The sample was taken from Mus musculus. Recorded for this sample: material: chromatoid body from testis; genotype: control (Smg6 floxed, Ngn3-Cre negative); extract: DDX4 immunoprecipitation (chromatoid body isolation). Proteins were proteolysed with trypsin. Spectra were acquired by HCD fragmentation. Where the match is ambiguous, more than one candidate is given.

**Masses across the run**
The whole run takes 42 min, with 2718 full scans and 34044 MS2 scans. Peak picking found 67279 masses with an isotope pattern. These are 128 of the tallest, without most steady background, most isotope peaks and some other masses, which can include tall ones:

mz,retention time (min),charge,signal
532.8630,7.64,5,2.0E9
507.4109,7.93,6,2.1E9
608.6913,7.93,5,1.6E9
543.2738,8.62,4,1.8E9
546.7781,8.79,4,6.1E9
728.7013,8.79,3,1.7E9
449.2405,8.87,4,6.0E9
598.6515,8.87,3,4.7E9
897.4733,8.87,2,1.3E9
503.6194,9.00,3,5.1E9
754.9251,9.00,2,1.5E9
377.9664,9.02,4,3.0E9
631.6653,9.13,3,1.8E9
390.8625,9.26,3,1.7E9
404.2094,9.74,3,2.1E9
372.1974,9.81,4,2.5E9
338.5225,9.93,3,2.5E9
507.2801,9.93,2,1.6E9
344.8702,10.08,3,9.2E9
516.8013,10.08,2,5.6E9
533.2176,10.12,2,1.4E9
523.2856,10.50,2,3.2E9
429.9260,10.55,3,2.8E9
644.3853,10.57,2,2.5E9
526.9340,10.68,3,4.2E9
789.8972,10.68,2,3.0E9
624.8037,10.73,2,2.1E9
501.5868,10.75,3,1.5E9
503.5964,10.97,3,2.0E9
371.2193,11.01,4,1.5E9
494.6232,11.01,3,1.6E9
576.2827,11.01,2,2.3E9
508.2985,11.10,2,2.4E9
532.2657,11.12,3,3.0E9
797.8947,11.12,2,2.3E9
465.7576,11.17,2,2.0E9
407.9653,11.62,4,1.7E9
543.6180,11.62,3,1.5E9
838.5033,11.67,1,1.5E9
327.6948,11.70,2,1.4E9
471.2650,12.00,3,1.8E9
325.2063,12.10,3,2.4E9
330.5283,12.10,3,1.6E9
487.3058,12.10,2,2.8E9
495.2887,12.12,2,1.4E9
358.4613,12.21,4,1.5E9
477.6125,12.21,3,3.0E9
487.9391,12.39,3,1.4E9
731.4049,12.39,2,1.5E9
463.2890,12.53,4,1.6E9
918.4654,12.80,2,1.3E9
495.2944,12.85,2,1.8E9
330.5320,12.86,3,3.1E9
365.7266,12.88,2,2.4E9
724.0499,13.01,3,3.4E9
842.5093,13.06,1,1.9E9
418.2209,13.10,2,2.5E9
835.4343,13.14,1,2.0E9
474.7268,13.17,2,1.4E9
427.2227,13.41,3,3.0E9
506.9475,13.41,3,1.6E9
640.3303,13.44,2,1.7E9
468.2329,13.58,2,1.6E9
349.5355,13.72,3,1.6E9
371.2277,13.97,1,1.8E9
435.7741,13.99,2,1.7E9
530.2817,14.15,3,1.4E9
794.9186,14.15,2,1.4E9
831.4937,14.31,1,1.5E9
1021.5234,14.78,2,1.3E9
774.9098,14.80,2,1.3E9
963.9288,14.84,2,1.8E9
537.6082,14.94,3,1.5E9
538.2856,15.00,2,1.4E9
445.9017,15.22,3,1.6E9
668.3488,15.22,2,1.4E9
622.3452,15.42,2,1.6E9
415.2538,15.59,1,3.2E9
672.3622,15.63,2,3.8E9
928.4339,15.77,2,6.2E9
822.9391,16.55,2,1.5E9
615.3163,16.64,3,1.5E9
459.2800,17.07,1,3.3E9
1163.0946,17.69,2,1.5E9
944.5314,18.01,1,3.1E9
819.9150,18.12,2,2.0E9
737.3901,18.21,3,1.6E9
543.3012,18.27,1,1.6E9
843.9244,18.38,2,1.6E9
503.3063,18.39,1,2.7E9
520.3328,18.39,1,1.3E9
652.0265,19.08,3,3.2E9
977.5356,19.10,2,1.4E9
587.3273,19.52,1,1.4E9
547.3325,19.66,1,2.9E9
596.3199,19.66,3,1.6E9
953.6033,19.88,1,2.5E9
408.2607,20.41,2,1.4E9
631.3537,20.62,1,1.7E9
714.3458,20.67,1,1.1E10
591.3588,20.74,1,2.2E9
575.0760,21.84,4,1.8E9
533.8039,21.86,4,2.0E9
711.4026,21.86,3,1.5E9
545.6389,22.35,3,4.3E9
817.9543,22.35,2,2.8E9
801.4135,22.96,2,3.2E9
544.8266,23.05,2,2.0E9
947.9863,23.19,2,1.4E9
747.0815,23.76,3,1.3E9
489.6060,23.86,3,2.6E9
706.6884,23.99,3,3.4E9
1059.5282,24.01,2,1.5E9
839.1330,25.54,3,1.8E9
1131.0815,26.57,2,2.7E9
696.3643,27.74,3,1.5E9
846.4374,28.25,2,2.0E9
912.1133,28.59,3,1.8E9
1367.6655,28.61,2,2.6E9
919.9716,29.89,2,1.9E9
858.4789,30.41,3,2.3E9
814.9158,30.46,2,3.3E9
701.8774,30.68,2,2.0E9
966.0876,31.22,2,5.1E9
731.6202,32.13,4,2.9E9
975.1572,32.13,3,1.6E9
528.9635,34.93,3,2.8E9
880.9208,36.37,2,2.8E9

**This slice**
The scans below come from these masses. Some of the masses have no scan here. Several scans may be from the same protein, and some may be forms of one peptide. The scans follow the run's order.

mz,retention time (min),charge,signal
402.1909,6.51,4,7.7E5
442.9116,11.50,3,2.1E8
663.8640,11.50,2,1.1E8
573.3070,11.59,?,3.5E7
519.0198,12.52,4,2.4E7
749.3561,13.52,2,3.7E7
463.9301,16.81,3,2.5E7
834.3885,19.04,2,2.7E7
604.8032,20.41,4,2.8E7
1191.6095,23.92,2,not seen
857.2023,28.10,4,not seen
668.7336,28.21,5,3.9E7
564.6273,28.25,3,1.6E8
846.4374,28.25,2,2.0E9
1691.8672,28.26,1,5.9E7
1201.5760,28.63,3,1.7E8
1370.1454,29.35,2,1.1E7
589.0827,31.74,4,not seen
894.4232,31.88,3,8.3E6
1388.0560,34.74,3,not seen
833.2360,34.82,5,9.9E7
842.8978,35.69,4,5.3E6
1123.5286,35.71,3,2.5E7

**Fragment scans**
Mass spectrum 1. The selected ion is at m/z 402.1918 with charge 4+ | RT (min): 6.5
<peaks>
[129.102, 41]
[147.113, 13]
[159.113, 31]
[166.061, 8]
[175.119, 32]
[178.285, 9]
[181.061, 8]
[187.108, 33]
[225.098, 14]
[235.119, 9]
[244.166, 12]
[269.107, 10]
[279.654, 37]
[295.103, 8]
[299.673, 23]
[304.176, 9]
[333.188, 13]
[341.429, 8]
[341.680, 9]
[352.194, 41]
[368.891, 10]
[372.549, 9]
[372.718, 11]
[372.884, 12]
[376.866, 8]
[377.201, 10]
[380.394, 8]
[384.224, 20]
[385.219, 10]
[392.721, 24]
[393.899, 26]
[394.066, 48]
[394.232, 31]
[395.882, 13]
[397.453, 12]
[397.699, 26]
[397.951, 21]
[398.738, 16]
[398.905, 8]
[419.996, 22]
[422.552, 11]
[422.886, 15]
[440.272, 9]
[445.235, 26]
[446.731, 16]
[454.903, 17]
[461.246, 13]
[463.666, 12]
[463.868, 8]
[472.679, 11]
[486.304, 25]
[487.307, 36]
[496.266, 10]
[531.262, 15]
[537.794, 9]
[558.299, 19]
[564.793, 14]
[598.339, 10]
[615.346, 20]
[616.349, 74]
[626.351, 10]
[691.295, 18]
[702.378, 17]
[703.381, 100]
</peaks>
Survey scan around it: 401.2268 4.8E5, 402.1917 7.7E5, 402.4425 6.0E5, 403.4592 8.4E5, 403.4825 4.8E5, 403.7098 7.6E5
Peak labels: 175.119 (y1) | 333.188 (y3) | 461.246 (y4) | 558.299 (y5) | 279.654 (y5(2+)) | 445.235 (y8(2+)) | 269.107 (b2)
Peptide candidates: {"MHSHSHPPHPQASR": "90%"}

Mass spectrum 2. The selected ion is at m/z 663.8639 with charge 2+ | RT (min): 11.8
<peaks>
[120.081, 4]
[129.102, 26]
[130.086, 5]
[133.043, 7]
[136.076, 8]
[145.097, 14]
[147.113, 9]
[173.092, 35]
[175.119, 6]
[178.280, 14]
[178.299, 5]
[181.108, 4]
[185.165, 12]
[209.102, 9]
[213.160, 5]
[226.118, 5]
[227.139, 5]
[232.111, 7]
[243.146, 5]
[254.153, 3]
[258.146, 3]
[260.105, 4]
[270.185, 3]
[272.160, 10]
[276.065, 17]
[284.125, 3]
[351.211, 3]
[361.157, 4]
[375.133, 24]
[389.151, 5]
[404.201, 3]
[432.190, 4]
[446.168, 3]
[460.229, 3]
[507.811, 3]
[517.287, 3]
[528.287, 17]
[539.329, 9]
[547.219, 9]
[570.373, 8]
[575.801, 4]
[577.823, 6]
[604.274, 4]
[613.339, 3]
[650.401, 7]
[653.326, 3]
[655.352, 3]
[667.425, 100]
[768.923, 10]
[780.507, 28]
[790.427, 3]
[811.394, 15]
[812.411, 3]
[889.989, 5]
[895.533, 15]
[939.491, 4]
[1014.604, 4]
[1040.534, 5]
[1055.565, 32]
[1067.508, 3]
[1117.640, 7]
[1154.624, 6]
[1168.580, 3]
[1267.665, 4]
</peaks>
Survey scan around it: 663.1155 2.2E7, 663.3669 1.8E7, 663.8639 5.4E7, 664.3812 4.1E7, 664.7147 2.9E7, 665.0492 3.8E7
Peak labels: 147.113 (y1) | 570.373 (y5) | 667.425 (y6) | 780.507 (y7) | 895.533 (y8) | 1055.565 (y9) | 528.287 (y9(2+)) | 1154.624 (y10) | 577.823 (y10(2+)) | 613.339 (y11(2+)) | 173.092 (b2) | 272.160 (b3) | 432.190 (b4) | 547.219 (b5) | 129.102 (y1-18) | 130.086 (y1-17) | 650.401 (y6-17) | 254.153 (b3-18) | 145.097 (a2) | 655.352 (p-17(2+)) | 232.111 (VC[+57.0215]-28 internal) | 260.105 (VC[+57.0215] internal) | 276.065 (C[+57.0215]D internal) | 351.211 (PPR internal) | 375.133 (VC[+57.0215]D internal) | 389.151 (C[+57.0215]DI internal) | 446.168 (AVC[+57.0215]D internal) | 133.043 (immonium C(cam))
Peptide candidates: {"TAVC[+57.0215]DIPPRGLK": "99%"}

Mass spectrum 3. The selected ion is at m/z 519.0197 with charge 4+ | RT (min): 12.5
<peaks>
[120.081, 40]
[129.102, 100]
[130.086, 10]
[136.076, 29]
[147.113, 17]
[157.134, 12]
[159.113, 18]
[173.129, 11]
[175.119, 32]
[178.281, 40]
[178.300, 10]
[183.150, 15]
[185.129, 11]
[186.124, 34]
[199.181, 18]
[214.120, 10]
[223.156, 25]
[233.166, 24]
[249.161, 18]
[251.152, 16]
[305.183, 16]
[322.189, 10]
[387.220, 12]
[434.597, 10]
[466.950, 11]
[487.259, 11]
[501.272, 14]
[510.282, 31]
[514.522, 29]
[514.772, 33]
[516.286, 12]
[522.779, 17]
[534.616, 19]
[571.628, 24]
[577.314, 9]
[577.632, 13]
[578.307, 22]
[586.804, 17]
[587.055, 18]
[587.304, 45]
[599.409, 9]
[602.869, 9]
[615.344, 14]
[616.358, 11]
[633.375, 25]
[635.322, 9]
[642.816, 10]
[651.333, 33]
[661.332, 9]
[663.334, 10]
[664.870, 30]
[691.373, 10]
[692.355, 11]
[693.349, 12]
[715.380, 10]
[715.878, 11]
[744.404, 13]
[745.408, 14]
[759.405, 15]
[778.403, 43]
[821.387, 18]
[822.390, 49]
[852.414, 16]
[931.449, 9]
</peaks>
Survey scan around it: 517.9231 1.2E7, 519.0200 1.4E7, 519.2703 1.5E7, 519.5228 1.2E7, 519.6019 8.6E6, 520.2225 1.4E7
Peak labels: 175.119 (y1) | 387.220 (y6(2+)) | 487.259 (y8(2+)) | 522.779 (y9(2+)) | 587.304 (y10(2+)) | 651.333 (y11(2+)) | 715.380 (y12(2+)) | 534.616 (y14(3+)) | 577.632 (y15(3+)) | 642.816 (y11-17(2+)) | 514.522 (p-18(4+)) | 514.772 (p-17(4+)) | 715.878 (y12(2+) 13C)
Peptide candidates: {"QTIETAKQEAAEEREAIR": "99%"}

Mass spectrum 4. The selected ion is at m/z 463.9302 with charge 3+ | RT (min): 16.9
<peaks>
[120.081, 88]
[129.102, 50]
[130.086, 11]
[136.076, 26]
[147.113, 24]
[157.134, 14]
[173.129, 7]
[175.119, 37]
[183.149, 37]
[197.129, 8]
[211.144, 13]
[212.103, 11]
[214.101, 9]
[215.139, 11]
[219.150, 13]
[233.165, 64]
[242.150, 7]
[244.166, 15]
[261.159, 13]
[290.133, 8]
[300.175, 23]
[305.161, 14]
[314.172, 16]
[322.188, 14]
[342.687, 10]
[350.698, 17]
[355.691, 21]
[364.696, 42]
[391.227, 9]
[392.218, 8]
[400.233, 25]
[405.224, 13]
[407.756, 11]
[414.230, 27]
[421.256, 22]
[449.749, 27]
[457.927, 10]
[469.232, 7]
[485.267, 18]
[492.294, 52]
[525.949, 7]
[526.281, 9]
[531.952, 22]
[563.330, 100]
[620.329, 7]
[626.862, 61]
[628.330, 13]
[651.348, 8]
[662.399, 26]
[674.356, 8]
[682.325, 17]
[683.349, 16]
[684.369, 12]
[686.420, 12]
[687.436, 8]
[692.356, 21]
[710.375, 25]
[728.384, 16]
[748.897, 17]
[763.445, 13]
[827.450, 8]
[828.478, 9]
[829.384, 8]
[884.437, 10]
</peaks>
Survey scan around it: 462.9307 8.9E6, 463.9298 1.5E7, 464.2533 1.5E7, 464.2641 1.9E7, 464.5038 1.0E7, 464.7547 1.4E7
Peak labels: 175.119 (y1) | 322.188 (y2) | 421.256 (y3) | 492.294 (y4) | 563.330 (y5) | 662.399 (y6) | 763.445 (y7) | 626.862 (y11(2+)) | 314.172 (b5(2+)) | 728.384 (b6) | 364.696 (b6(2+)) | 827.450 (b7) | 414.230 (b7(2+)) | 449.749 (b8(2+)) | 485.267 (b9(2+)) | 305.161 (y2-17) | 710.375 (b6-18) | 355.691 (b6-18(2+)) | 405.224 (b7-18(2+)) | 457.927 (p-18(3+)) | 197.129 (LT-18 internal) | 215.139 (LT internal) | 242.150 (VAA internal) | 120.081 (immonium F) | 136.076 (immonium Y)
Peptide candidates: {"HGRYLTVAAVFR": "99%"}

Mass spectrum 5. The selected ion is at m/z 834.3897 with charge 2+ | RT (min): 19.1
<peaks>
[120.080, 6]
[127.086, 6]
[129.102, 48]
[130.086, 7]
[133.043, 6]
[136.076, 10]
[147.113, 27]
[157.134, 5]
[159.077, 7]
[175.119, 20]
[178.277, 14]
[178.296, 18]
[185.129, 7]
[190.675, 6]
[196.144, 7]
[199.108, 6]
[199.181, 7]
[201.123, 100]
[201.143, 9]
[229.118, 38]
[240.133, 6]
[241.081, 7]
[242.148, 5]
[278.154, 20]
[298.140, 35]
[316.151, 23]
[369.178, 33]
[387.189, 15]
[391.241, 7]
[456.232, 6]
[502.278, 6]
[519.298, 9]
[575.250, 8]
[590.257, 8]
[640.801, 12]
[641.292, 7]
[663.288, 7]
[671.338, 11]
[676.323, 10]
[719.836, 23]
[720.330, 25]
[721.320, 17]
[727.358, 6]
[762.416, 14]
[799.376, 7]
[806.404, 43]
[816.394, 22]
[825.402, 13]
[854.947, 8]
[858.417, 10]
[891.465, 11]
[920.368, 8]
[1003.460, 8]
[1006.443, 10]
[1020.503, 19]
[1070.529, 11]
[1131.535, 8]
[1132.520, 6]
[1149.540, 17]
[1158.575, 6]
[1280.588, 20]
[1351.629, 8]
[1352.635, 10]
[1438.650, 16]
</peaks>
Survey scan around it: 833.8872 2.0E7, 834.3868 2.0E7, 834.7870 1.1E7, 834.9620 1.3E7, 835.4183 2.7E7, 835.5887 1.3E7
Peak labels: 147.113 (y1) | 278.154 (y2) | 391.241 (y3) | 519.298 (y4) | 762.416 (y6) | 891.465 (y7) | 1020.503 (y8) | 1149.540 (y9) | 1280.588 (y10) | 640.801 (y10(2+)) | 1351.629 (y11) | 676.323 (y11(2+)) | 1438.650 (y12) | 719.836 (y12(2+)) | 229.118 (b2) | 316.151 (b3) | 387.189 (b4) | 129.102 (y1-18) | 130.086 (y1-17) | 502.278 (y4-17) | 1003.460 (y8-17) | 1131.535 (y9-18) | 1132.520 (y9-17) | 298.140 (b3-18) | 369.178 (b4-18) | 201.123 (a2) | 159.077 (SA internal) | 1352.635 (y11 13C)
Peptide candidates: {"DISAMEEEKDQLMK at M+1": "99%"}

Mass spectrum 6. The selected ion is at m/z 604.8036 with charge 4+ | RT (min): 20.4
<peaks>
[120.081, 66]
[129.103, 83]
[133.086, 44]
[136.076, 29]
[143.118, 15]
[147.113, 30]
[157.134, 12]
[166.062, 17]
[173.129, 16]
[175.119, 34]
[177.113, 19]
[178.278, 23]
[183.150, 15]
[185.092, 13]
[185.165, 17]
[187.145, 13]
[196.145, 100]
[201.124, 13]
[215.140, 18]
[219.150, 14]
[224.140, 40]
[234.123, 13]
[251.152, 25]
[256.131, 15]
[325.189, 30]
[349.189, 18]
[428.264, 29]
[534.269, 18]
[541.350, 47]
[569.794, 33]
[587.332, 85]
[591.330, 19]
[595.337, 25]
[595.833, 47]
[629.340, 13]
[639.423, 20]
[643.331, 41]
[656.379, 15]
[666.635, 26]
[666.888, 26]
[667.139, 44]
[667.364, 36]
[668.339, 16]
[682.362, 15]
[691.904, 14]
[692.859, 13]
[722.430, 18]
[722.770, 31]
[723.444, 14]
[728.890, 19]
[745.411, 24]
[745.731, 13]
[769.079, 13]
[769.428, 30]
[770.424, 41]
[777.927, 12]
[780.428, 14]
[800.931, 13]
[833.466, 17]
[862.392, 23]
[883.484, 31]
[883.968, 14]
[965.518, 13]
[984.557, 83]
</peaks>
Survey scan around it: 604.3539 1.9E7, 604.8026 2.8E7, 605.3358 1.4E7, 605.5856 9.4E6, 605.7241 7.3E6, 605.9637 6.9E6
Peak labels: 147.113 (y1) | 569.794 (y10(2+)) | 643.331 (y11(2+)) | 692.859 (y12(2+)) | 777.927 (y14(2+)) | 862.392 (b7) | 668.339 (b12(2+)) | 129.103 (y1-18) | 587.332 (y5-17) | 120.081 (immonium F) | 136.076 (immonium Y)
Peptide candidates: {"QNRYDGQVAVFGSDFQEKLSK": "90%"}

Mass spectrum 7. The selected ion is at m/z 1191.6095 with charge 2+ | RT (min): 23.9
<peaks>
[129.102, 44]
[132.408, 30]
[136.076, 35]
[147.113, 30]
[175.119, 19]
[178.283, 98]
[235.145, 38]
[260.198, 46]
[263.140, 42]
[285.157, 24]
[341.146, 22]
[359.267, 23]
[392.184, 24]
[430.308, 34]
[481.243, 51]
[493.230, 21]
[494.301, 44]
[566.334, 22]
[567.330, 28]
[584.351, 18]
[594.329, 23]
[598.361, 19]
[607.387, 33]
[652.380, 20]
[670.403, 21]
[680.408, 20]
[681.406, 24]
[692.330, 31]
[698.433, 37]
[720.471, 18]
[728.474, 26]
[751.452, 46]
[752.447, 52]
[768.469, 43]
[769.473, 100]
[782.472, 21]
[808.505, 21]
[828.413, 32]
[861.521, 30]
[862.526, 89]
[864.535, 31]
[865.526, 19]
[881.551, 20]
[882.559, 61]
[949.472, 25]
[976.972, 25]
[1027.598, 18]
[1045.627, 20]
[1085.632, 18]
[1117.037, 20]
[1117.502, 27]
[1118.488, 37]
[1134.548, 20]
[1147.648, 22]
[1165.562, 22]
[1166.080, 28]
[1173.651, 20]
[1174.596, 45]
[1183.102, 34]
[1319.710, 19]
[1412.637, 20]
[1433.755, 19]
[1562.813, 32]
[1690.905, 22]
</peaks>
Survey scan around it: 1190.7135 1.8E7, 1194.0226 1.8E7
Peak labels: 147.113 (y1) | 260.198 (y2) | 359.267 (y3) | 430.308 (y4) | 728.474 (y7) | 1085.632 (y10) | 1319.710 (y12) | 1433.755 (y13) | 1562.813 (y14) | 1690.905 (y15) | 263.140 (b2) | 392.184 (b3) | 493.230 (b4) | 692.330 (b6) | 949.472 (b8) | 1134.548 (b10) | 1412.637 (b12) | 976.972 (b17(2+)) | 129.102 (y1-18) | 235.145 (a2) | 1183.102 (p-17(2+)) | 136.076 (immonium Y)
Peptide candidates: {"YVETQAKENAYDLEANLAVLK": "99%"}

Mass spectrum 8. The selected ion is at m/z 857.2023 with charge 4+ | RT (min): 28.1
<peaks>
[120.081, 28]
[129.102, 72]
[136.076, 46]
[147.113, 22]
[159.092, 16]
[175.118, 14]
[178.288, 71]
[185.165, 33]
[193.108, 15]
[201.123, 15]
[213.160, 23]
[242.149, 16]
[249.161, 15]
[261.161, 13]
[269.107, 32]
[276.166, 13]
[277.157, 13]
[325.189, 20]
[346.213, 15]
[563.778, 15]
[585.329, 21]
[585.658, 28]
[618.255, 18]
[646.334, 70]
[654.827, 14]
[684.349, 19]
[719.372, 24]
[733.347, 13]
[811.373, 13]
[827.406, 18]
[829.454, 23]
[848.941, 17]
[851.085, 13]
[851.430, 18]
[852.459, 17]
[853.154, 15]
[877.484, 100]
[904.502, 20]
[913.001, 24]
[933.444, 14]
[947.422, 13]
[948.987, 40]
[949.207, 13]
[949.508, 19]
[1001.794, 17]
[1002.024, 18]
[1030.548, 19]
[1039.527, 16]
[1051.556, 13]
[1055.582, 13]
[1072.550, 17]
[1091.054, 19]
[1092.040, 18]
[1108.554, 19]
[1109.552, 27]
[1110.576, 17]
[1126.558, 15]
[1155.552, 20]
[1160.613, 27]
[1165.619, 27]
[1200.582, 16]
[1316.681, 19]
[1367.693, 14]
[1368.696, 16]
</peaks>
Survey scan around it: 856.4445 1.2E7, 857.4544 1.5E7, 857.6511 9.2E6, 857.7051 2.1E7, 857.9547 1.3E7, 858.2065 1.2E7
Peak labels: 175.118 (y1) | 646.334 (y5) | 1160.613 (y10) | 1316.681 (y12) | 877.484 (y17(2+)) | 585.329 (y17(3+)) | 913.001 (y18(2+)) | 213.160 (b2) | 1126.558 (b10) | 563.778 (b10(2+)) | 1367.693 (b12) | 684.349 (b12(2+)) | 904.502 (y18-17(2+)) | 1108.554 (b10-18) | 185.165 (a2) | 325.189 (PGGL internal) | 120.081 (immonium F) | 136.076 (immonium Y) | 585.658 (y17(3+) 13C) | 1368.696 (b12 13C)
Peptide candidates: {"IVSLFAEHNDLQYAAPGGLIGVGTKIDPTLC[+57.0215]R": "90%"}

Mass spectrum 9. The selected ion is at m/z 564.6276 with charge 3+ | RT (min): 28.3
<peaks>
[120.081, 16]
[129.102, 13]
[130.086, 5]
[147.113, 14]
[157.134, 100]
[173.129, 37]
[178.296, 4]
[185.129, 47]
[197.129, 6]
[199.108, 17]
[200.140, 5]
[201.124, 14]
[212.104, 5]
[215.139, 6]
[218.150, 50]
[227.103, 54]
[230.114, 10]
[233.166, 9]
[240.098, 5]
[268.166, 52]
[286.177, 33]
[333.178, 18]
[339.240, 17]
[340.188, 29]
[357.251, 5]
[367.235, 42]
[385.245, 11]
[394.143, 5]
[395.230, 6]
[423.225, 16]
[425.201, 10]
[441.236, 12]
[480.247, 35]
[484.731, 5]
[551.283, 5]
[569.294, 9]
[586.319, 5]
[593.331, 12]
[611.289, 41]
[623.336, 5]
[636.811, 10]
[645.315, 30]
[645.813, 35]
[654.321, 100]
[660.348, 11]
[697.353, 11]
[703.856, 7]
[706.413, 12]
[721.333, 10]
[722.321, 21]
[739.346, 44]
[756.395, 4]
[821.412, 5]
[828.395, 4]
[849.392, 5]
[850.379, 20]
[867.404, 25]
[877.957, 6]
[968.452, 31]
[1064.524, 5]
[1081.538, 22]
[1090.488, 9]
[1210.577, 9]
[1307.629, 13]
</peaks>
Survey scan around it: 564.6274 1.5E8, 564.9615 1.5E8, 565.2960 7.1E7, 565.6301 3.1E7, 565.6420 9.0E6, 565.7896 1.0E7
Peak labels: 147.113 (y1) | 218.150 (y2) | 333.178 (y3) | 480.247 (y4) | 611.289 (y5) | 739.346 (y6) | 867.404 (y7) | 968.452 (y8) | 484.731 (y8(2+)) | 1081.538 (y9) | 1210.577 (y10) | 1307.629 (y11) | 654.321 (y11(2+)) | 703.856 (y12(2+)) | 185.129 (b2) | 286.177 (b3) | 385.245 (b4) | 129.102 (y1-18) | 130.086 (y1-17) | 200.140 (y2-18) | 201.124 (y2-17) | 721.333 (y6-18) | 722.321 (y6-17) | 849.392 (y7-18) | 850.379 (y7-17) | 425.201 (y7-18(2+)) | 645.315 (y11-18(2+)) | 645.813 (y11-17(2+)) | 268.166 (b3-18) | 367.235 (b4-18) | 593.331 (b6-18) | 706.413 (b7-18) | 157.134 (a2) | 357.251 (a4) | 197.129 (VP internal) | 199.108 (PE-28 internal) | 212.104 (TQ-18 internal) | 215.139 (LT internal) | 227.103 (PE internal) | 230.114 (TQ internal) | 340.188 (PEL internal) | 394.143 (MFD internal) | 441.236 (PELT internal) | 569.294 (PELTQ internal) | 697.353 (PELTQQ internal) | 120.081 (immonium F)
Peptide candidates: {"ALTVPELTQQMFDAK": "99%"}

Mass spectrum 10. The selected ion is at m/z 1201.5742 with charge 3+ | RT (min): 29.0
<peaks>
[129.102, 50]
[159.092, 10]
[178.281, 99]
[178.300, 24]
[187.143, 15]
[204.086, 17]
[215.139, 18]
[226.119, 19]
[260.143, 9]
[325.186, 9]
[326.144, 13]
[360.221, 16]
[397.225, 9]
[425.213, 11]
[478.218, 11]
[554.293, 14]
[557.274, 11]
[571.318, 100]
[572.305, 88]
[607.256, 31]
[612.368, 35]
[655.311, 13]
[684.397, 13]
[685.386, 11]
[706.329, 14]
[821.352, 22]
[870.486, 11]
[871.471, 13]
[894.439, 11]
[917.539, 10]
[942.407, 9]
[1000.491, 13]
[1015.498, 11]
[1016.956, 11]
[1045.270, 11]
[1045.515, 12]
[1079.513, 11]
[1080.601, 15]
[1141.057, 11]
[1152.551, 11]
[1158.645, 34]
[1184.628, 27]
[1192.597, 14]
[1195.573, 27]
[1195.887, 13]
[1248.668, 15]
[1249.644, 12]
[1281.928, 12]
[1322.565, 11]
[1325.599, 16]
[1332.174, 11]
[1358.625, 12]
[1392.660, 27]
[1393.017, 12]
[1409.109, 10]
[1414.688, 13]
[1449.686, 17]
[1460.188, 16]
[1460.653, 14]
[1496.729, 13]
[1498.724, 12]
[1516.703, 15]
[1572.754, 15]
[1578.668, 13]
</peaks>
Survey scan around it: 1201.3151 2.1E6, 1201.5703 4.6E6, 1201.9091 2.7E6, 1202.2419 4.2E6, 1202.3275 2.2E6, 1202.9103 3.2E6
Peak labels: 360.221 (y3) | 572.305 (y5) | 685.386 (y6) | 871.471 (y7) | 1000.491 (y8) | 1496.729 (y12) | 1141.057 (y19(2+)) | 1498.724 (y25(2+)) | 478.218 (b4) | 607.256 (b5) | 706.329 (b6) | 821.352 (b7) | 1322.565 (b11) | 129.102 (y1-18) | 1392.660 (y11-17) | 1195.573 (p-18(3+)) | 1195.887 (p-17(3+)) | 397.225 (WIP internal) | 159.092 (immonium W)
Peptide candidates: {"MSMKEVDEQMLNVQNKNSSYFVEWIPN[+0.9840]NVK": "75%"}

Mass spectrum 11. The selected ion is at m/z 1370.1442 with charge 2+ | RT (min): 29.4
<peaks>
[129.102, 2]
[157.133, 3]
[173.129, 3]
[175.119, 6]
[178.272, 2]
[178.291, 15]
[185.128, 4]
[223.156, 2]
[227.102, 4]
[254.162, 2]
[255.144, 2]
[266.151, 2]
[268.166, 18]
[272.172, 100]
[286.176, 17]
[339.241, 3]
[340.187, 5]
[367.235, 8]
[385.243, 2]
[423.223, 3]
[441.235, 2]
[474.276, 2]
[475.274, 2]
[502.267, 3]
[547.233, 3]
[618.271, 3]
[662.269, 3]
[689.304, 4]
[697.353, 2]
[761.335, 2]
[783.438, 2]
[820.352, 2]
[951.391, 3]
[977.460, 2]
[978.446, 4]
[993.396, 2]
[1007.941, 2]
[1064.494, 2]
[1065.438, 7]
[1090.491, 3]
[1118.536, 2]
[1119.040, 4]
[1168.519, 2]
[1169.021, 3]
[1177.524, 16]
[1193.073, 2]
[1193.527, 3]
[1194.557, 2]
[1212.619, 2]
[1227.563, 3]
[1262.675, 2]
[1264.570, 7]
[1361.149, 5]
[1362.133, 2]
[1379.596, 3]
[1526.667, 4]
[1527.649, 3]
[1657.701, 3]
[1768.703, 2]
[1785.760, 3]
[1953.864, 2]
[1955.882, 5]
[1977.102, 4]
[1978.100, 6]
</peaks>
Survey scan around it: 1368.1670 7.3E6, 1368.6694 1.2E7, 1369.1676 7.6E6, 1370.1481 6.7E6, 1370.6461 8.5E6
Peak labels: 175.119 (y1) | 272.172 (y2) | 547.233 (y4) | 618.271 (y5) | 689.304 (y6) | 820.352 (y7) | 951.391 (y8) | 1065.438 (y9) | 1193.527 (y10) | 1264.570 (y11) | 1379.596 (y12) | 1526.667 (y13) | 1657.701 (y14) | 1785.760 (y15) | 1007.941 (y17(2+)) | 1064.494 (y18(2+)) | 1177.524 (y20(2+)) | 185.128 (b2) | 286.176 (b3) | 385.243 (b4) | 1212.619 (b11) | 254.162 (y2-18) | 255.144 (y2-17) | 1768.703 (y15-17) | 1168.519 (y20-18(2+)) | 1169.021 (y20-17(2+)) | 268.166 (b3-18) | 367.235 (b4-18) | 157.133 (a2) | 1361.149 (p-17(2+)) | 227.102 (PE internal) | 340.187 (PEL internal) | 441.235 (PELT internal) | 697.353 (PELTQQ internal)
Peptide candidates: {"ALTVPELTQQMFDAKNMMAAC[+57.0215]DPR at M+1": "99%"}

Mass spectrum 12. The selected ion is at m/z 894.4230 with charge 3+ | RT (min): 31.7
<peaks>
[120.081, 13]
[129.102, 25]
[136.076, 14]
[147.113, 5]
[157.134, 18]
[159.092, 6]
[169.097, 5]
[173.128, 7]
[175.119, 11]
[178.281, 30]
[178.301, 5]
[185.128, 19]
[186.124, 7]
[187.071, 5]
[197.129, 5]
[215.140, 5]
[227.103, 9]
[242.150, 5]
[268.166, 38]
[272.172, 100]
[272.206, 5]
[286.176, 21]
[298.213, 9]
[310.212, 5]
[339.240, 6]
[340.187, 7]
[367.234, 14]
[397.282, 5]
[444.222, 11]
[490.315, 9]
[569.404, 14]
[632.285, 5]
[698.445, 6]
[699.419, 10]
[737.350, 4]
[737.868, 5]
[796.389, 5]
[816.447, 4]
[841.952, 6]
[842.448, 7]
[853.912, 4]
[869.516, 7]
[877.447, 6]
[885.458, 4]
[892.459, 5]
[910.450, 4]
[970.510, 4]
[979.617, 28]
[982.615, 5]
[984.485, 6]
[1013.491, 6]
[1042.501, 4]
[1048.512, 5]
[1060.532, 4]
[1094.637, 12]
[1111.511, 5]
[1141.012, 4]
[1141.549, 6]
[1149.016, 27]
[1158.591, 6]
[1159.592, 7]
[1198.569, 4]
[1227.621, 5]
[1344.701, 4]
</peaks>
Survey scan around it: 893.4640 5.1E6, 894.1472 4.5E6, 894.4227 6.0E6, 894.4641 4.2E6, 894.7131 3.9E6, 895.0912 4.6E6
Against scan 9, this peptide measures about 989.39 Da heavier. The peaks in common include scan 9's b2 and b3. Moved by the same mass, divided by the ion's charge: scan 9's y11(2+) to 1149.016 (y20(2+) here).
Peak labels: 175.119 (y1) | 272.172 (y2) | 632.285 (y6) | 1149.016 (y20(2+)) | 185.128 (b2) | 286.176 (b3) | 268.166 (b3-18) | 367.234 (b4-18) | 885.458 (b16-18(2+)) | 157.134 (a2) | 187.071 (DA internal) | 197.129 (VP internal) | 215.140 (LT internal) | 227.103 (PE internal) | 340.187 (PEL internal) | 120.081 (immonium F)
Peptide candidates: {"ALTVPELTQQMFDAKNMMAACDPR": "90%"}

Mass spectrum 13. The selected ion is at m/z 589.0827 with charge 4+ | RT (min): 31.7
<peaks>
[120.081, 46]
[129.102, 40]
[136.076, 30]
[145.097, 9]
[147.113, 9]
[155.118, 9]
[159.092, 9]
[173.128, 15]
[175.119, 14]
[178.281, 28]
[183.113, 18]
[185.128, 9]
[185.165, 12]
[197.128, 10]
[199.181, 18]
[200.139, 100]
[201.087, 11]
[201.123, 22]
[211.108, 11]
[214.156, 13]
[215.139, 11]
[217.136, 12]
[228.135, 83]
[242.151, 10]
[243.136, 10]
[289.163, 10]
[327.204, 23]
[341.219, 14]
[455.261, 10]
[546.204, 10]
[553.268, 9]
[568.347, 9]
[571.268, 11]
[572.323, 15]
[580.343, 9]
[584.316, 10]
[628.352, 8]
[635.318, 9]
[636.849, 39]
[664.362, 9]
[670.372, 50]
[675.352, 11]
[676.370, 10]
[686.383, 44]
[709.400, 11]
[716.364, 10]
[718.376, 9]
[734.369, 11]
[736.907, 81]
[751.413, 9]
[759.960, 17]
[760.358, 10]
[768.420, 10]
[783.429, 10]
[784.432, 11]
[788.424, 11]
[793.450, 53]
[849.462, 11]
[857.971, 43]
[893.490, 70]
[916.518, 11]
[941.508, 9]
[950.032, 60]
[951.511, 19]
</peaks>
Peak labels: 175.119 (y1) | 289.163 (y2) | 788.424 (y6) | 916.518 (y7) | 572.323 (y9(2+)) | 636.849 (y10(2+)) | 686.383 (y11(2+)) | 736.907 (y12(2+)) | 793.450 (y13(2+)) | 857.971 (y14(2+)) | 893.490 (y15(2+)) | 950.032 (y16(2+)) | 676.370 (y17(3+)) | 709.400 (y18(3+)) | 228.135 (b2) | 327.204 (b3) | 455.261 (b4) | 568.347 (b5) | 768.420 (b7) | 849.462 (y14-17(2+)) | 211.108 (b2-17) | 200.139 (a2) | 173.128 (TV-28 internal) | 183.113 (TV-18 internal) | 185.128 (IA internal) | 197.128 (LT-18 internal) | 201.087 (AE internal) | 201.123 (TV internal) | 214.156 (QI-28 internal) | 215.139 (LT internal) | 242.151 (QI internal) | 243.136 (EL internal) | 341.219 (LVQ internal)
Peptide candidates: {"NLVQIAELTVENIKLKEENR": "99%"}

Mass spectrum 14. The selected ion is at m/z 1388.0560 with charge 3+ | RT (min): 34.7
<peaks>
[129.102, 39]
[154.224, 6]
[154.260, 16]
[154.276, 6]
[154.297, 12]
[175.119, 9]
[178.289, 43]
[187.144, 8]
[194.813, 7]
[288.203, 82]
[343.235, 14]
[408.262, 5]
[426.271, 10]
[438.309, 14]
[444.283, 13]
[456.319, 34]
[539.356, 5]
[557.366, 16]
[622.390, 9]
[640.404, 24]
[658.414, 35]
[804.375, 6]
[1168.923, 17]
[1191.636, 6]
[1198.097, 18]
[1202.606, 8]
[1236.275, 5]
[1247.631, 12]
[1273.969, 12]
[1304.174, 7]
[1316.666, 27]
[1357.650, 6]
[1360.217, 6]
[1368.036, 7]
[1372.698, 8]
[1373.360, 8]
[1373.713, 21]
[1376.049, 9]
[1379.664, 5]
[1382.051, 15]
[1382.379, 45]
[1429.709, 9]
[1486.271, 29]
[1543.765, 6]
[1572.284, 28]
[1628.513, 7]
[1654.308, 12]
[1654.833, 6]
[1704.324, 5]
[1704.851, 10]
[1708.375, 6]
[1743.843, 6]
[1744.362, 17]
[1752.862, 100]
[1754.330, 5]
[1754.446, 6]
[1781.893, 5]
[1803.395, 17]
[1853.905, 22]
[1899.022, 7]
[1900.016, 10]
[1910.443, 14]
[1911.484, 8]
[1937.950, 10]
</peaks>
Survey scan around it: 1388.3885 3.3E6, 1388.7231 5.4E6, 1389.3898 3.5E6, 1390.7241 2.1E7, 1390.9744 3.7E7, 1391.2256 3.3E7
Peak labels: 175.119 (y1) | 288.203 (y2) | 1198.097 (y22(2+)) | 1247.631 (y23(2+)) | 1304.174 (y24(2+)) | 1372.698 (y25(2+)) | 1429.709 (y26(2+)) | 1486.271 (y27(2+)) | 1543.765 (y28(2+)) | 1572.284 (y29(2+)) | 1704.324 (y31(2+)) | 1752.862 (y32(2+)) | 1803.395 (y33(2+)) | 1853.905 (y34(2+)) | 1910.443 (y35(2+)) | 1273.969 (y35(3+)) | 1316.666 (y36(3+)) | 343.235 (b3) | 456.319 (b4) | 557.366 (b5) | 658.414 (b6) | 1191.636 (b11) | 1937.950 (b36(2+)) | 1900.016 (y17-18) | 1743.843 (y32-18(2+)) | 1744.362 (y32-17(2+)) | 438.309 (b4-18) | 539.356 (b5-18) | 640.404 (b6-18) | 187.144 (a2) | 1382.051 (p-18(3+)) | 1382.379 (p-17(3+)) | 444.283 (KLTT internal)
Peptide candidates: {"TLKLTTPTYGDLNHLVSATMSGVTTC[+57.0215]LRFPGQLNADLR": "90%"}

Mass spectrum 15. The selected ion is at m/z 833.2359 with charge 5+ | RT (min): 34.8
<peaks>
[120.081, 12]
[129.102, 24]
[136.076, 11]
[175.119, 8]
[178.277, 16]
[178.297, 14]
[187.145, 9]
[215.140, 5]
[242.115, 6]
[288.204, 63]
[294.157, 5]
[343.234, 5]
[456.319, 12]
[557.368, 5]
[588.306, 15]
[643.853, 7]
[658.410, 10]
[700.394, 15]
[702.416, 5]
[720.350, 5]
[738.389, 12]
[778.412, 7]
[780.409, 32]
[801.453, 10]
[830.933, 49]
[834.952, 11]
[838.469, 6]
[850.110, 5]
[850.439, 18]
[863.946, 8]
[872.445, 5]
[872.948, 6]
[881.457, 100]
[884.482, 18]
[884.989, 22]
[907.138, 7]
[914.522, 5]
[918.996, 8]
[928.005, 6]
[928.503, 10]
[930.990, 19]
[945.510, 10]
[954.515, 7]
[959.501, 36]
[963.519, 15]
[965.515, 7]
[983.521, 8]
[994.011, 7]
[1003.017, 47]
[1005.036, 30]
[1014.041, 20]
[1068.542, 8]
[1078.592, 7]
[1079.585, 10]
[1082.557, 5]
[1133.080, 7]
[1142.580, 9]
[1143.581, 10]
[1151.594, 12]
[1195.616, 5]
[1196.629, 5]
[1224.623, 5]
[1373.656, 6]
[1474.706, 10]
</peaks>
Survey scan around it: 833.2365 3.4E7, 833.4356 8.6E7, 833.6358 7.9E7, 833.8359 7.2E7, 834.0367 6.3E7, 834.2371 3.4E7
The same neutral mass as scan 14, in a different charge state and at about the same time. The peaks in common include that scan's b3, b4, b5, b6, y1 and y2.
Peak labels: 175.119 (y1) | 288.204 (y2) | 588.306 (y5) | 983.521 (y9) | 643.853 (y11(2+)) | 700.394 (y12(2+)) | 780.409 (y13(2+)) | 830.933 (y14(2+)) | 881.457 (y15(2+)) | 930.990 (y16(2+)) | 959.501 (y17(2+)) | 1003.017 (y18(2+)) | 1068.542 (y19(2+)) | 215.140 (b2) | 343.234 (b3) | 456.319 (b4) | 557.368 (b5) | 658.410 (b6) | 778.412 (b14(2+)) | 834.952 (b15(2+)) | 884.482 (b16(2+)) | 928.005 (b17(2+)) | 963.519 (b18(2+)) | 1014.041 (b19(2+)) | 1151.594 (b22(2+)) | 965.515 (y9-18) | 872.445 (y15-18(2+)) | 872.948 (y15-17(2+)) | 994.011 (y18-18(2+)) | 918.996 (b17-18(2+)) | 954.515 (b18-18(2+)) | 1005.036 (b19-18(2+)) | 1142.580 (b22-18(2+)) | 187.145 (a2) | 120.081 (immonium F) | 136.076 (immonium Y) | 884.989 (b16(2+) 13C) | 928.503 (b17(2+) 13C)
Peptide candidates: {"TLKLTTPTYGDLNHLVSATMSGVTTC[+57.0215]LRFPGQLNADLR": "99%"}

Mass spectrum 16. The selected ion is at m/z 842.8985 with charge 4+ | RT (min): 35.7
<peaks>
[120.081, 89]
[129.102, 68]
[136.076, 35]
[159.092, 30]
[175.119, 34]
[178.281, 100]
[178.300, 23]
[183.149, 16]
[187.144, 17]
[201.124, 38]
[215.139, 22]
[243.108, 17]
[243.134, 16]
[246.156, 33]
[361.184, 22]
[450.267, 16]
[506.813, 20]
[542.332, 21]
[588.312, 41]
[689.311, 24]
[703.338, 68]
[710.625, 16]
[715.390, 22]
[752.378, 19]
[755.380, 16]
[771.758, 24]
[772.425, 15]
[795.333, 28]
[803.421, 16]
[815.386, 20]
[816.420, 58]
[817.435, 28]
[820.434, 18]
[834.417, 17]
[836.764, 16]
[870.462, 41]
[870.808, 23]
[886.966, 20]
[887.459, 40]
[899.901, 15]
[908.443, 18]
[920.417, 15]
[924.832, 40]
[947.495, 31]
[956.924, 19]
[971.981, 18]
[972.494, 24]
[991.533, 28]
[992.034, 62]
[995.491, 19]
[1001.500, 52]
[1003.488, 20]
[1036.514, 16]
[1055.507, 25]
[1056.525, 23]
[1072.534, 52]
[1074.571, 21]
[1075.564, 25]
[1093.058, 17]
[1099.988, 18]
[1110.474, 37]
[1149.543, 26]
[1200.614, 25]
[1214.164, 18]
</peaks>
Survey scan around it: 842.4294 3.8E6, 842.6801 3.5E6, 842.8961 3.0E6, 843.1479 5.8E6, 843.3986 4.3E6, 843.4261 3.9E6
Peak labels: 175.119 (y1) | 246.156 (y2) | 361.184 (y3) | 588.312 (y5) | 703.338 (y6) | 816.420 (y7) | 887.459 (y8) | 1001.500 (y9) | 1072.534 (y10) | 899.901 (b15(2+)) | 956.924 (b16(2+)) | 1055.507 (y10-17) | 129.102 (a2) | 120.081 (immonium F) | 136.076 (immonium Y)
Peptide candidates: {"VGPDTERIYDDDFFQNLDGVANALDNIDAR": "90%"}

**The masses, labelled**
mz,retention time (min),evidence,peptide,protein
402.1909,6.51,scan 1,MHSHSHPPHPQASR,Ppp3cc
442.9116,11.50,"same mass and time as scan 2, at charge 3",TAVC[+57.0215]DIPPRGLK,Tubb4b (or a close relative)
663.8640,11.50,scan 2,TAVC[+57.0215]DIPPRGLK,Tubb4b (or a close relative)
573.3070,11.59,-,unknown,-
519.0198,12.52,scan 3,QTIETAKQEAAEEREAIR,Ppp3cc
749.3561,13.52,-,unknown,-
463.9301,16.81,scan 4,HGRYLTVAAVFR,Tubb4b (or a close relative)
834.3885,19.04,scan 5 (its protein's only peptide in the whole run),DISAMEEEKDQLMK at M+1,Ift81 (rests on one peptide)
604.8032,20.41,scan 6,QNRYDGQVAVFGSDFQEKLSK,Uba1
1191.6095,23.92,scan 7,YVETQAKENAYDLEANLAVLK,Eif3k
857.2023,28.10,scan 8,IVSLFAEHNDLQYAAPGGLIGVGTKIDPTLC[+57.0215]R,Eif2s3y (or a close relative)
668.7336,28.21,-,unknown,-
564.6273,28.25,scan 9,ALTVPELTQQMFDAK,Tubb4b (or a close relative)
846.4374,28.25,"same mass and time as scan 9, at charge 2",ALTVPELTQQMFDAK,Tubb4b (or a close relative)
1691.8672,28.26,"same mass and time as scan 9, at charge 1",ALTVPELTQQMFDAK,Tubb4b (or a close relative)
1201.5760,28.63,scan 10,MSMKEVDEQMLNVQNKNSSYFVEWIPN[+0.9840]NVK (uncertain),"Tubb4b (or a close relative), if the peptide is right"
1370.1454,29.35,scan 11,ALTVPELTQQMFDAKNMMAAC[+57.0215]DPR at M+1,Tubb4b (or a close relative)
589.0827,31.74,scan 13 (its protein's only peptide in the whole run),NLVQIAELTVENIKLKEENR,"Predicted gene, 61610 (A0ABA7IXF1) (rests on one peptide)"
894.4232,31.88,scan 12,ALTVPELTQQMFDAKNMMAACDPR,Tubb4b (or a close relative)
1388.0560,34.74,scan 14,TLKLTTPTYGDLNHLVSATMSGVTTC[+57.0215]LRFPGQLNADLR,Tubb4b (or a close relative)
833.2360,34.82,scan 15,TLKLTTPTYGDLNHLVSATMSGVTTC[+57.0215]LRFPGQLNADLR,Tubb4b (or a close relative)
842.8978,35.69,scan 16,VGPDTERIYDDDFFQNLDGVANALDNIDAR,Uba1
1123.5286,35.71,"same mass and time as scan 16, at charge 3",VGPDTERIYDDDFFQNLDGVANALDNIDAR,Uba1

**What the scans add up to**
- Scans 1 and 3: 2 peptides of Serine/threonine-protein phosphatase 2B catalytic subunit gamma isoform (Ppp3cc, P48455). These scans cover residues 435-452 and 491-504 of its 513 residues.
- Scans 2, 4, 9, 11, 12, 14 and 15: 5 peptides of Tubulin beta-4B chain (Tubb4b, P68372). These scans cover residues 214-251, 283-318 and 351-362 of its 445 residues. Each could also come from a close relative. Scan 10 may belong here too.
- Scans 6 and 16: 2 peptides of Ubiquitin-like modifier-activating enzyme 1 (Uba1, Q02053). These scans cover residues 448-468 and 552-581 of its 1058 residues.